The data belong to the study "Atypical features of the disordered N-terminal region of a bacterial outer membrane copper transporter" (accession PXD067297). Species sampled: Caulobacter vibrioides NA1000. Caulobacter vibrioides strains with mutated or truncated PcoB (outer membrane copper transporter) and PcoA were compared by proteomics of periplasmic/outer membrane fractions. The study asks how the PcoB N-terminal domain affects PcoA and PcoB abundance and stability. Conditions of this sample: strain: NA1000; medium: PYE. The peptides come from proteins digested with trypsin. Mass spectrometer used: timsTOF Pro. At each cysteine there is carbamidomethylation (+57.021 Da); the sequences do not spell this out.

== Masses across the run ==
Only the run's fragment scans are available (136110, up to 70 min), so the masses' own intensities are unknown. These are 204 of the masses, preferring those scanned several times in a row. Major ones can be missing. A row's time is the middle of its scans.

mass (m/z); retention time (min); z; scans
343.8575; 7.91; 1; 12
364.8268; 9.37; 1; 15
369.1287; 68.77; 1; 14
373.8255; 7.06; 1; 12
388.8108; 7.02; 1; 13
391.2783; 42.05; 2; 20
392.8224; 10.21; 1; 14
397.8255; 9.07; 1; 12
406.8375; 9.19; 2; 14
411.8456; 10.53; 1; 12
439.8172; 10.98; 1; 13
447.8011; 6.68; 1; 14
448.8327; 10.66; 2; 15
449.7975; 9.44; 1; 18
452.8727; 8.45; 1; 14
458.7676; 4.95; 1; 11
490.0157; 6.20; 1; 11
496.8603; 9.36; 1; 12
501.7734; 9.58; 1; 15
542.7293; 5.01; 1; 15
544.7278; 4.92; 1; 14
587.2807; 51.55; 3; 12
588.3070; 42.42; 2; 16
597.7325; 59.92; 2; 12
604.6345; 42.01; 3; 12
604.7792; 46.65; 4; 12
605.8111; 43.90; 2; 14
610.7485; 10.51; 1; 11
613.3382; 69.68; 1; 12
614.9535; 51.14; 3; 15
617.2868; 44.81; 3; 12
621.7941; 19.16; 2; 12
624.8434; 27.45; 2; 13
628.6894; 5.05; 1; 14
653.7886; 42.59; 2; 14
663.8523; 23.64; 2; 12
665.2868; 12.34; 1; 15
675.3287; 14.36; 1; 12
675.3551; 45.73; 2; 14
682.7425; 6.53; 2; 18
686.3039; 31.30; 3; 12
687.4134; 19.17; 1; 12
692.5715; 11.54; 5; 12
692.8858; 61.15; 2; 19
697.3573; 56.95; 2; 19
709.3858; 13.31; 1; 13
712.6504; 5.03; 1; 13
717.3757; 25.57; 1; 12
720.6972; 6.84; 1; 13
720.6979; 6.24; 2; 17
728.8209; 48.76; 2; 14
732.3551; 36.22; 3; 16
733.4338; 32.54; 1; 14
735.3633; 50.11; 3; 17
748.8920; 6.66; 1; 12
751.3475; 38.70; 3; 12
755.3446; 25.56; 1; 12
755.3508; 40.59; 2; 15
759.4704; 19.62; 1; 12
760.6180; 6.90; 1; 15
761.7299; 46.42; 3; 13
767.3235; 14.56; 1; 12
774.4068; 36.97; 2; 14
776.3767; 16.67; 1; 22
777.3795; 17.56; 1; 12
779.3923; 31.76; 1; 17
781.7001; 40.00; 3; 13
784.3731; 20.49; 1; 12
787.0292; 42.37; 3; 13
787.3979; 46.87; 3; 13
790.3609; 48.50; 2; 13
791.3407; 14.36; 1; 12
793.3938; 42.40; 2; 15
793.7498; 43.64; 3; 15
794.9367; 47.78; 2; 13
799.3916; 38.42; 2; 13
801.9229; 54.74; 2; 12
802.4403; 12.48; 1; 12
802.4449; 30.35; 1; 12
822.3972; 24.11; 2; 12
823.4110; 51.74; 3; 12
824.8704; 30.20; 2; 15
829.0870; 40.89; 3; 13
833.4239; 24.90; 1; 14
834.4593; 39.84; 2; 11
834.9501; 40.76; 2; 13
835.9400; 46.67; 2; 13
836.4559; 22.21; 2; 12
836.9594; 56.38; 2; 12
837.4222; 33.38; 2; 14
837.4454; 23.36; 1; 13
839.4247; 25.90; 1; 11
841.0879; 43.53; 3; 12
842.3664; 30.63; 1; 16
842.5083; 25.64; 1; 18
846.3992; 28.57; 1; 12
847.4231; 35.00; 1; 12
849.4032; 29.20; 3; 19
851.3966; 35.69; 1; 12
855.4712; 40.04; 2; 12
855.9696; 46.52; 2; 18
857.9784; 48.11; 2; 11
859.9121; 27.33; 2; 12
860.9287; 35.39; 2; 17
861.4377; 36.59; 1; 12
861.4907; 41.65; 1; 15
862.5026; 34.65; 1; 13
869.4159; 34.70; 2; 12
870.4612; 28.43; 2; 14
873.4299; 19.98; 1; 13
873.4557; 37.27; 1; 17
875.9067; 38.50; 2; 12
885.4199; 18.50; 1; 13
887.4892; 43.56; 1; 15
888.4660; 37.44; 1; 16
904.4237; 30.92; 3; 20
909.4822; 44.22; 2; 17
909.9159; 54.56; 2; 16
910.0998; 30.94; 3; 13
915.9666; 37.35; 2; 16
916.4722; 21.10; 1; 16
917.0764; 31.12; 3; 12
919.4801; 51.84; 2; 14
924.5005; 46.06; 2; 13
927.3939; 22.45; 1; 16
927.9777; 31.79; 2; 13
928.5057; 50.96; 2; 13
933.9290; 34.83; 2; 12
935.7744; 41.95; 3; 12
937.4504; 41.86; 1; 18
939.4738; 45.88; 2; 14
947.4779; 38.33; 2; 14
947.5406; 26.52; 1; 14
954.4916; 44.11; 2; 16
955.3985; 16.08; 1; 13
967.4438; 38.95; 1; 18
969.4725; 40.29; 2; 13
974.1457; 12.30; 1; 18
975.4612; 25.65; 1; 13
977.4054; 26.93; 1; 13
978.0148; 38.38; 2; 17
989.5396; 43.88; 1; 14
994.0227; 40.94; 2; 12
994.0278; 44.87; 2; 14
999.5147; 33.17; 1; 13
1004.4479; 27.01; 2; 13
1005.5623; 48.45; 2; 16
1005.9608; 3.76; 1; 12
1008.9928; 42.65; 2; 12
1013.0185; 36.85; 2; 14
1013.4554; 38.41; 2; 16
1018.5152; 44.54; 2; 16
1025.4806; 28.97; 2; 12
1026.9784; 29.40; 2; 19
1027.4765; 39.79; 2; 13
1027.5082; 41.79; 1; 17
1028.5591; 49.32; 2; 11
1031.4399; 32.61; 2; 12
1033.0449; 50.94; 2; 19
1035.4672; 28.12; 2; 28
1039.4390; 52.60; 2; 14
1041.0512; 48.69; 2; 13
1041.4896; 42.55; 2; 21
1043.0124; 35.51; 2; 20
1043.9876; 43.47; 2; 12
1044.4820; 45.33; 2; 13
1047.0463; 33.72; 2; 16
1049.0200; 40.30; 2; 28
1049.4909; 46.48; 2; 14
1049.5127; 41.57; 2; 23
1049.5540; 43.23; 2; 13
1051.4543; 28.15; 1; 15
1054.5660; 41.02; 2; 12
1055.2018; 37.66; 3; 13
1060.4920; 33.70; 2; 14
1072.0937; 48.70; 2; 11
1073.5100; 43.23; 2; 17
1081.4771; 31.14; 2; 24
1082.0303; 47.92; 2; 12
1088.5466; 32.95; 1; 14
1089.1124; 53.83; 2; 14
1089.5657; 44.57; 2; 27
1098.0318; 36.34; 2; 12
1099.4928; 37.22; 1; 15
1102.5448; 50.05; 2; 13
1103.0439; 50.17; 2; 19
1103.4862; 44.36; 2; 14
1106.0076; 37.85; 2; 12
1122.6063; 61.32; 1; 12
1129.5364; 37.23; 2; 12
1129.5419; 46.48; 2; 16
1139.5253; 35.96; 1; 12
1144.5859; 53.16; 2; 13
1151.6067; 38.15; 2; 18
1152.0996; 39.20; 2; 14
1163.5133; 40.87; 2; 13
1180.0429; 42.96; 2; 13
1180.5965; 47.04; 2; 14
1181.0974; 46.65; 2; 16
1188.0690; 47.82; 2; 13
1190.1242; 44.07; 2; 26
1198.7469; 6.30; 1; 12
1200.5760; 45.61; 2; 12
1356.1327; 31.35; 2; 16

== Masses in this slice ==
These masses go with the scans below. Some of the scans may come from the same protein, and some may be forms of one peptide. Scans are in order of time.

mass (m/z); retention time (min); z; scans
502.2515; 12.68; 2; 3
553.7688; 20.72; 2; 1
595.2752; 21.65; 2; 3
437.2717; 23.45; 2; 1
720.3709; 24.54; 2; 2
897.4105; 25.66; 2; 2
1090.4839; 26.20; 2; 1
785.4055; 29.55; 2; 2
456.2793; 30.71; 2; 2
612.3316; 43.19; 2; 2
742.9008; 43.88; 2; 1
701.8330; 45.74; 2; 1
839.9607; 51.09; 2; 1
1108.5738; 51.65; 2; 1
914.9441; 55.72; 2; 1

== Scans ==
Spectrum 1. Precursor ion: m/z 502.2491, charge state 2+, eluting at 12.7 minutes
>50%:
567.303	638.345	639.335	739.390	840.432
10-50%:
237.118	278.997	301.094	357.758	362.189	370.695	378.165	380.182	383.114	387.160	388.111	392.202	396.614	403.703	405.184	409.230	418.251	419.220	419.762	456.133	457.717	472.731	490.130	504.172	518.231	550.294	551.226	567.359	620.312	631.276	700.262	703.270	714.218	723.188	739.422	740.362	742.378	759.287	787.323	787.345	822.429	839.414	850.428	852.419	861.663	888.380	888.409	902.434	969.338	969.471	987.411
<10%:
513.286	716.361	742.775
Matched peaks:
y3 +PHR	409.230
y5 +GT	567.303
y6 +A	638.345
y7 +T	739.390
y8 +T	840.432
y3-NH3	392.202
y8-H2O	822.429
Match: YTTAGTPHR, probability 99%
Protein: Homoserine O-acetyltransferase (CCNA_03309, A0A0H3CCS8)

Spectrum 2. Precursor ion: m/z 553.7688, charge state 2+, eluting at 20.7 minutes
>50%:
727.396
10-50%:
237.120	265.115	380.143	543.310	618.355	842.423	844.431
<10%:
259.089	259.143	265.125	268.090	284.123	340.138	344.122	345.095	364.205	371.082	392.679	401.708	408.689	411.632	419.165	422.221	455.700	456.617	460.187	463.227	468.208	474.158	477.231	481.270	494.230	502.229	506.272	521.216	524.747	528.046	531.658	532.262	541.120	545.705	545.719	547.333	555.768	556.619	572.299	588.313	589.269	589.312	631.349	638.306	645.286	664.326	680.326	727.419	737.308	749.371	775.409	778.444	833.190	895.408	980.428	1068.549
Matched peaks:
y5	543.310
y7 +PS	727.396
y7++	364.205
y8 +D	842.423
b2 +TY	265.115
b3 +D	380.143
a2	237.120
Match: TYDPSPGLEK, probability 90%
Protein: Homoserine O-acetyltransferase (CCNA_03309, A0A0H3CCS8)

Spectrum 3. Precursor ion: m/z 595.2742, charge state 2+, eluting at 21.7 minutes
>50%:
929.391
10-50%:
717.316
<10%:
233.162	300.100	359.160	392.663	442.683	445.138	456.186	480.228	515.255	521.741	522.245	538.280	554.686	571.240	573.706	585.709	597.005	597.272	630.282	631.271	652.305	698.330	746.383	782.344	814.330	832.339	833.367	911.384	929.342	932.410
Matched peaks:
y4	515.255
y5 +D	630.282
y6 +S	717.316
y7 +D	832.339
y8 +P	929.391
y7-H2O	814.330
y8-H2O	911.384
a2	233.162
Match: FLPDSDRPNE, probability 99%
Protein: Histidine--tRNA ligase (hisS, Q9A2P3)

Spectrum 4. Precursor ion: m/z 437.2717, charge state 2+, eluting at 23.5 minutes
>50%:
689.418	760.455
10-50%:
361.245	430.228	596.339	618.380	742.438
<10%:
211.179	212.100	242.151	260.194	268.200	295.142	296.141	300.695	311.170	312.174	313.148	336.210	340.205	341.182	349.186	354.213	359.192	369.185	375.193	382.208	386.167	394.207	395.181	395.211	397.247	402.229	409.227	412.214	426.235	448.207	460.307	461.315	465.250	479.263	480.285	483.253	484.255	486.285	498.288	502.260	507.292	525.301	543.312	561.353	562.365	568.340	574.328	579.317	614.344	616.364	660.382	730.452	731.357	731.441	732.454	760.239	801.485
Matched peaks:
y2 +IK	260.194
y3 +T	361.245
y4 +V	460.307
y5 +T	561.353
y6 +G	618.380
y7 +A	689.418
y8 +A	760.455
b7	614.344
y6-H2O++	300.695
y7-H2O++	336.210
y8-H2O	742.438
b7-H2O	596.339
internal-GTVT	359.192
Match: IAAGTVTIK, probability 99%
Protein: Histidine--tRNA ligase (hisS, Q9A2P3)

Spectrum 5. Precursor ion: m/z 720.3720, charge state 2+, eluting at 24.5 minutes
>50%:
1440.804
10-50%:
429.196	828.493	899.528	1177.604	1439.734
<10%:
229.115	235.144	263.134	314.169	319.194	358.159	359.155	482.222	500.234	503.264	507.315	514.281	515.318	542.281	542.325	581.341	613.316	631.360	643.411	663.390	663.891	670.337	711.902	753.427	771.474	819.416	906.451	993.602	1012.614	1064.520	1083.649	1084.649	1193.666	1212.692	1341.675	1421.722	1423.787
Matched peaks:
y4	503.264
y5 +K	631.360
y7 +GM	819.416
y8 +S	906.451
y10 +GT	1064.520
y11 +L	1177.604
a2	235.144
precursor	1439.734
Match: VYLGTSGMKPQMK, probability 90%
Protein: Histidine--tRNA ligase (hisS, Q9A2P3)

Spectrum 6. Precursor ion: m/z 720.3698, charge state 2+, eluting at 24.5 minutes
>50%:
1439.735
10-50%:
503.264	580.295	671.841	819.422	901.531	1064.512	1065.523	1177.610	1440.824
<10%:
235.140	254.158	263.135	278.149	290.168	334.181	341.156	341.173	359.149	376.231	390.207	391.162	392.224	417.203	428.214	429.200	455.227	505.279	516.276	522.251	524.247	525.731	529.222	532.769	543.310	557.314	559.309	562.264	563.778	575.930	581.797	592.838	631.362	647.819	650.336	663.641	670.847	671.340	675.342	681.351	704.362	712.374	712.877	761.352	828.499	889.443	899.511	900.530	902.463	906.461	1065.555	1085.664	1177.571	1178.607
Same precursor as scan 5 and at about the same time. Recurring here: scan 5's y4, y5, y7, y8, y10 and y11.
Matched peaks:
y2 +MK	278.149
y4 +PQ	503.264
y5 +K	631.362
y7 +GM	819.422
y8 +S	906.461
y10 +GT	1064.512
y10++	532.769
y11 +L	1177.610
y12++ +Y	670.847
b2 +VY	263.135
b3 +L	376.231
b11++	581.797
y8-NH3	889.443
y10-NH3++	524.247
y11-H2O++	580.295
b5-H2O	516.276
a2	235.140
precursor	1439.735
y11 M+1	1178.607
Match: VYLGTSGMKPQMK, probability 99%
Protein: Histidine--tRNA ligase (hisS, Q9A2P3)

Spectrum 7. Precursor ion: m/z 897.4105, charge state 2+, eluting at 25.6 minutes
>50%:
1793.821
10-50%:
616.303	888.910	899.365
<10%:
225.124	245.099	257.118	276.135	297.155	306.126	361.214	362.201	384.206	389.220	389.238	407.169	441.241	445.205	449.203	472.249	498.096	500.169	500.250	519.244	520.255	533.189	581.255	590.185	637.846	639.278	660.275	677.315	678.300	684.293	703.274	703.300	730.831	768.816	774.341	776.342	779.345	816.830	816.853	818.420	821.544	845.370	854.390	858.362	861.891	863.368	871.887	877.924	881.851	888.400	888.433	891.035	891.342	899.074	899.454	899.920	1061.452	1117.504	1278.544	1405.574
Matched peaks:
y4	472.249
y6 +GS	616.303
y11	1117.504
y12++ +C	639.278
y13 +Q	1405.574
y13++	703.300
b2 +QF	276.135
b3 +I	389.220
b5 +QC	677.315
b7 +DA	863.368
b4-NH3	500.250
b5-NH3	660.275
b7-H2O	845.370
b9-H2O	1061.452
precursor-H2O++	888.400
precursor-NH3++	888.910
Match: QFIQCDADTVGSARPE, probability 85%
Protein: Histidine--tRNA ligase (hisS, Q9A2P3)

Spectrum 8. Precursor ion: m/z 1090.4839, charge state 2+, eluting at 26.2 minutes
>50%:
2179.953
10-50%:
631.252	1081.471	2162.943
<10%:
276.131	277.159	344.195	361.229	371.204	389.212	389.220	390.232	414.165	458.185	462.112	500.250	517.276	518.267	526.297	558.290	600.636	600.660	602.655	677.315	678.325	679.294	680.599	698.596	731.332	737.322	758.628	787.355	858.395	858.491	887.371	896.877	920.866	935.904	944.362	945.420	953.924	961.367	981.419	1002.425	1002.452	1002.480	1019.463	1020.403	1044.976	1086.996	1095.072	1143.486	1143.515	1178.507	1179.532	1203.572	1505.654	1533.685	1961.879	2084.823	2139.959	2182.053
Against scan 7, this peptide measures about 386.15 Da heavier. Shared peaks include scan 7's b2, b3 and b5. Shifted by that mass: that scan's y4 to 858.395 (y8 here), y6 to 1002.452 (y10 here).
Matched peaks:
y6	631.252
y7 +R	787.355
y8 +A	858.395
y9 +S	945.420
y10 +G	1002.452
b2 +QF	276.131
b3 +I	389.220
b4 +Q	517.276
b5 +C	677.315
b10	1178.507
b18	1961.879
b18++	981.419
y17-H2O++	887.371
b3-H2O	371.204
b4-NH3	500.250
b8-NH3	961.367
a3	361.229
precursor-H2O++	1081.471
precursor	2179.953
Match: QFIQCDADTVGSARPEADAE, probability 99%
Protein: Histidine--tRNA ligase (hisS, Q9A2P3)

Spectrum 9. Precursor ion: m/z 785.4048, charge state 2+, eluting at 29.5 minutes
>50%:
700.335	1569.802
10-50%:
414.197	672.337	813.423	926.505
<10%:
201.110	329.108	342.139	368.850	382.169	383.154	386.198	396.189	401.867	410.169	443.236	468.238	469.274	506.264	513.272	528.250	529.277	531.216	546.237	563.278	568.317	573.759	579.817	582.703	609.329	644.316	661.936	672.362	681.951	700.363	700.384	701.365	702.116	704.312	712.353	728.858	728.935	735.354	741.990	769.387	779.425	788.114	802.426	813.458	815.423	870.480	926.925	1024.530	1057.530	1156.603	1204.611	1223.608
Matched peaks:
y6	506.264
y7 +G	563.278
y8 +H	700.335
y9 +L	813.423
y10 +L	926.505
y11 +M	1057.530
y11++	529.277
y12 +V	1156.603
y15++ +DNA	728.858
b4	414.197
b5 +V	513.272
b6 +M	644.316
b8 +LL	870.480
b15++	712.353
b4-H2O	396.189
b12-H2O	1204.611
precursor	1569.802
Match: IDNAVMLLHGTGGSGK, probability 99%
Protein: Homoserine O-acetyltransferase (CCNA_03309, A0A0H3CCS8)

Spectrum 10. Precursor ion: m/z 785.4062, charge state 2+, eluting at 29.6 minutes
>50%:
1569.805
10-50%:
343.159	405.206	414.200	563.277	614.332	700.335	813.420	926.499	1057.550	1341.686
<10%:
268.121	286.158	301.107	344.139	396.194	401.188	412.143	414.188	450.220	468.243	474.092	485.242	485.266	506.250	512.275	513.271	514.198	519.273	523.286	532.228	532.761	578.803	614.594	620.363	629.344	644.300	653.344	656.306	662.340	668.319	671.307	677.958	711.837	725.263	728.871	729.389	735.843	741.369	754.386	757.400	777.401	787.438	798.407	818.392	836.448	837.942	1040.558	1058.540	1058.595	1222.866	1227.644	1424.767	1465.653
The same precursor as scan 9 and at about the same time. Shared peaks include that scan's b4, b5, y7, y8, y9, y10, y11 and y15++.
Matched peaks:
y5	405.206
y6 +T	506.250
y7 +G	563.277
y8 +H	700.335
y9 +L	813.420
y10 +L	926.499
y11 +M	1057.550
y12++ +V	578.803
y13 +A	1227.644
y13++	614.332
y14 +N	1341.686
y15++ +D	728.871
b3 +IDN	343.159
b4 +A	414.200
b5 +V	513.271
b6 +M	644.300
b7 +L	757.400
y14-H2O++	662.340
b4-H2O	396.194
a5	485.266
a7	729.389
precursor	1569.805
Match: IDNAVMLLHGTGGSGK, probability 99%
Protein: Homoserine O-acetyltransferase (CCNA_03309, A0A0H3CCS8)

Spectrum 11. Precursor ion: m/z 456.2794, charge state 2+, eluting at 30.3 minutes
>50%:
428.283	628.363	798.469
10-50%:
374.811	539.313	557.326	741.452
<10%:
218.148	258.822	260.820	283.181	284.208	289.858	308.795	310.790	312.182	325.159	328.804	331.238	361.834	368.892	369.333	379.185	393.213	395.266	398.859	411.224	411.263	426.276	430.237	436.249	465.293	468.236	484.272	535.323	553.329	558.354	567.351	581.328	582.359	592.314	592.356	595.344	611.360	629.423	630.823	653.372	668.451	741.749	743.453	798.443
Matched peaks:
y2 +AK	218.148
y3 +L	331.238
y4 +P	428.283
y5 +E	557.326
y6 +A	628.363
y7 +L	741.452
y8 +G	798.469
b5	484.272
b6 +P	581.328
y4-NH3	411.263
y5-H2O	539.313
a6	553.329
internal-LAEP	411.224
Match: LGLAEPLAK, probability 99%
Protein: Homoserine O-acetyltransferase (CCNA_03309, A0A0H3CCS8)

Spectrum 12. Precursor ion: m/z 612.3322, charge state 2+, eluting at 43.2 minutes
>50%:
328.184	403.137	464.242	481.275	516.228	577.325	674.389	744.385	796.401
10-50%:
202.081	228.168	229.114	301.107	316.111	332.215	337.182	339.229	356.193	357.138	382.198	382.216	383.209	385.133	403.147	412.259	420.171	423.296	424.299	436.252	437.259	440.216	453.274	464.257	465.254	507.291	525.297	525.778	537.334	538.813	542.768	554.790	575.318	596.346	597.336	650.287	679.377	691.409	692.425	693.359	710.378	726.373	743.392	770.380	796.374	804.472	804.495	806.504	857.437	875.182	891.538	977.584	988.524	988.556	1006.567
Matched peaks:
y4	420.171
y7 +PIL	743.392
y8 +N	857.437
b5	481.275
b7 +PI	691.409
b8 +L	804.495
y3-NH3	316.111
y4-NH3	403.147
y5-NH3	516.228
b7-NH3	674.389
Match: VGPLNPILSNAE, probability 85%
Protein: Methyltransferase (CCNA_03610, A0A0H3CDJ7)

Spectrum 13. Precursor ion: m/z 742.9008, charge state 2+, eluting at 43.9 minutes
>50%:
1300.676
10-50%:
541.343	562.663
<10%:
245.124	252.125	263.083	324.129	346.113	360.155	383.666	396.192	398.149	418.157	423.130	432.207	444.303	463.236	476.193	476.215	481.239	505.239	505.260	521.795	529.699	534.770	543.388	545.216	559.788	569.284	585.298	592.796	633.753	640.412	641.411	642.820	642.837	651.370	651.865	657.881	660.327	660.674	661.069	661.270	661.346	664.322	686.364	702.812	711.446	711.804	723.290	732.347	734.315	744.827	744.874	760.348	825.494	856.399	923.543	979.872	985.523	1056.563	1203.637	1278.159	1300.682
Matched peaks:
y5	541.343
y6 +V	640.412
y7 +A	711.446
y8 +N	825.494
y9 +C	985.523
y10 +A	1056.563
y11 +F	1203.637
y12 +P	1300.682
y13++ +A	686.364
b6	660.327
internal-PFAC	476.193
Match: LAPFACNAVPLVGR, probability 99%
Protein: Homoserine O-acetyltransferase (CCNA_03309, A0A0H3CCS8)

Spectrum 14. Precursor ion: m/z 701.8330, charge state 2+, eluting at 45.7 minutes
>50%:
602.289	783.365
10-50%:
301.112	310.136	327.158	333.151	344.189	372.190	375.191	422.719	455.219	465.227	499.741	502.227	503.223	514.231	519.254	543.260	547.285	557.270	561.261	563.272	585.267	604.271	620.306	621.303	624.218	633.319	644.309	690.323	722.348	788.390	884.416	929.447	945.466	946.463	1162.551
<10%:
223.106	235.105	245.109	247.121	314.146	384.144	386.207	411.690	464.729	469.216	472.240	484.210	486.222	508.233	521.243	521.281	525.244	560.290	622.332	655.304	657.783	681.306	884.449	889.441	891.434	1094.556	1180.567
Matched peaks:
y2 +FG	223.106
y3 +S	310.136
y5 +GF	514.231
y8 +PAT	783.365
y9 +T	884.416
b5	519.254
b6 +T	620.306
b8 +PA	788.390
b9 +T	889.441
b10 +G	946.463
b12 +FS	1180.567
b5-NH3	502.227
b6-H2O	602.289
b10-NH3	929.447
b12-H2O	1162.551
internal-TGNV	372.190
Match: FTGNVTPATGFSFG, probability 99%
Protein: Histidine--tRNA ligase (hisS, Q9A2P3)

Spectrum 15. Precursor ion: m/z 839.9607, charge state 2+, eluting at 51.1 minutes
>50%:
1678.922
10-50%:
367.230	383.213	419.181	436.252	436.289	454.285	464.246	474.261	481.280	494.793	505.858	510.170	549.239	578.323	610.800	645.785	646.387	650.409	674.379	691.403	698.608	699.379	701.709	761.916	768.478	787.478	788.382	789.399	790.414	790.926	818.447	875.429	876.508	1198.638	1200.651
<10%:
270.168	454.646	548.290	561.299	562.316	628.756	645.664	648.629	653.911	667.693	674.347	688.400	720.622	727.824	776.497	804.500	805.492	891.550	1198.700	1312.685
Compared with scan 12, this peptide measures about 455.26 Da heavier. Recurring here: scan 12's b5, b7 and b8. Moved by the same mass: scan 12's y4 to 875.429 (y8 here), y7 to 1198.638 (y11 here), y8 to 1312.685 (y12 here).
Matched peaks:
y4	474.261
y6 +AE	674.347
y7 +N	788.382
y8 +S	875.429
y11 +PIL	1198.638
y12 +N	1312.685
y14++ +PL	761.916
y15++ +G	790.414
b4	367.230
b5 +N	481.280
b6 +P	578.323
b7 +I	691.403
b8 +L	804.500
b5-NH3	464.246
b6-NH3	561.299
b7-NH3	674.379
b8-NH3	787.478
a8	776.497
Match: VGPLNPILSNAEDALR, probability 99%
Protein: Methyltransferase (CCNA_03610, A0A0H3CDJ7)

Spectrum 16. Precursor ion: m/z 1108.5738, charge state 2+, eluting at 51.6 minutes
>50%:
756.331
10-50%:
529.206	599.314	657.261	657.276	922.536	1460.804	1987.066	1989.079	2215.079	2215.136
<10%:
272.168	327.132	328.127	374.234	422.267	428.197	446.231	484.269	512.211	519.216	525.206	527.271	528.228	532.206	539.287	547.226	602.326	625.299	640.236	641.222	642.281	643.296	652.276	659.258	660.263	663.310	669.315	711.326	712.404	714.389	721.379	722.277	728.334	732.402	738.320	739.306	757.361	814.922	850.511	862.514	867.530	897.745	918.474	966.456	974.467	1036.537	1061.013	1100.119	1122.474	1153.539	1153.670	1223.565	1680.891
Matched peaks:
y2 +PR	272.168
y5 +PET	599.314
y6 +L	712.404
y8 +PI	922.536
y14	1460.804
y19	1987.066
b3 +DNP	327.132
b5 +MA	529.206
b6 +Q	657.261
b7 +V	756.331
b9 +PL	966.456
b12 +DAA	1223.565
b6-NH3	640.236
b7-H2O	738.320
b7-NH3	739.306
a7	728.334
internal-PMAQ	428.197
Match: DNPMAQVPLDAAAPILPETPR, probability 99%
Protein: Methyltransferase (CCNA_03610, A0A0H3CDJ7)

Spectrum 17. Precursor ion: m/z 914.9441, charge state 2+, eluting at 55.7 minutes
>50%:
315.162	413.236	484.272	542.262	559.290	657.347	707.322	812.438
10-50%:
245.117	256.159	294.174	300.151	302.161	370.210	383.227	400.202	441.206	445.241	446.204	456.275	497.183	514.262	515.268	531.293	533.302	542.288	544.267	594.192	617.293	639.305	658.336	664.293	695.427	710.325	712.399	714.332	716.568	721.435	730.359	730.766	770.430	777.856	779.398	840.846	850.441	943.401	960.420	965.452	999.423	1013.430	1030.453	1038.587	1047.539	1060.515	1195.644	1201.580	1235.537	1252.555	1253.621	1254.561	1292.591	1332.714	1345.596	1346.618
Matched peaks:
y4	497.183
y6 +PI	707.322
y12	1345.596
b3 +DIA	300.151
b4 +I	413.236
b5 +A	484.272
b13	1332.714
b12-H2O	1201.580
a5	456.275
Match: DIAIAPLDDPTPISFDE, probability 70%
Protein: Methyltransferase (CCNA_03610, A0A0H3CDJ7), if the peptide is right

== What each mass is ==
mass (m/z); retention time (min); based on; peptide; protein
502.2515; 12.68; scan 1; YTTAGTPHR; Homoserine O-acetyltransferase (A0A0H3CCS8)
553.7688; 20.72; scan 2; TYDPSPGLEK; Homoserine O-acetyltransferase (A0A0H3CCS8)
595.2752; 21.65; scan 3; FLPDSDRPNE; hisS
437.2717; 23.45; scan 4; IAAGTVTIK; hisS
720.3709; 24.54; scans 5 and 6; VYLGTSGMKPQMK; hisS
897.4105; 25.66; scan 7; QFIQCDADTVGSARPE; hisS
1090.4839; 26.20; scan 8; QFIQCDADTVGSARPEADAE; hisS
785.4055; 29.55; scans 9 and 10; IDNAVMLLHGTGGSGK; Homoserine O-acetyltransferase (A0A0H3CCS8)
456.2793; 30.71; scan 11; LGLAEPLAK; Homoserine O-acetyltransferase (A0A0H3CCS8)
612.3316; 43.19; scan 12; VGPLNPILSNAE; Methyltransferase (A0A0H3CDJ7)
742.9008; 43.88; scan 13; LAPFACNAVPLVGR; Homoserine O-acetyltransferase (A0A0H3CCS8)
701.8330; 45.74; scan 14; FTGNVTPATGFSFG; hisS
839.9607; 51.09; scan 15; VGPLNPILSNAEDALR; Methyltransferase (A0A0H3CDJ7)
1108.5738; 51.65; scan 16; DNPMAQVPLDAAAPILPETPR; Methyltransferase (A0A0H3CDJ7)
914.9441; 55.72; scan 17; DIAIAPLDDPTPISFDE (uncertain); Methyltransferase (A0A0H3CDJ7), if the peptide is right

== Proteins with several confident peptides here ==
- Scans 1, 2, 9, 10, 11 and 13: 5 peptides of Homoserine O-acetyltransferase (CCNA_03309, A0A0H3CCS8). These scans cover residues 55-63, 69-84, 183-196, 283-292 and 312-320 of its 358 residues.
- Scans 3, 4, 5, 6, 7, 8 and 14: 6 peptides of Histidine--tRNA ligase (hisS, Q9A2P3). These scans cover residues 66-75, 134-153, 349-362, 414-426 and 444-452 of its 495 residues.
- Scans 12, 15 and 16: 3 peptides of Methyltransferase (CCNA_03610, A0A0H3CDJ7). These scans cover residues 156-176 and 228-243 of its 276 residues. Scan 17 may belong here too.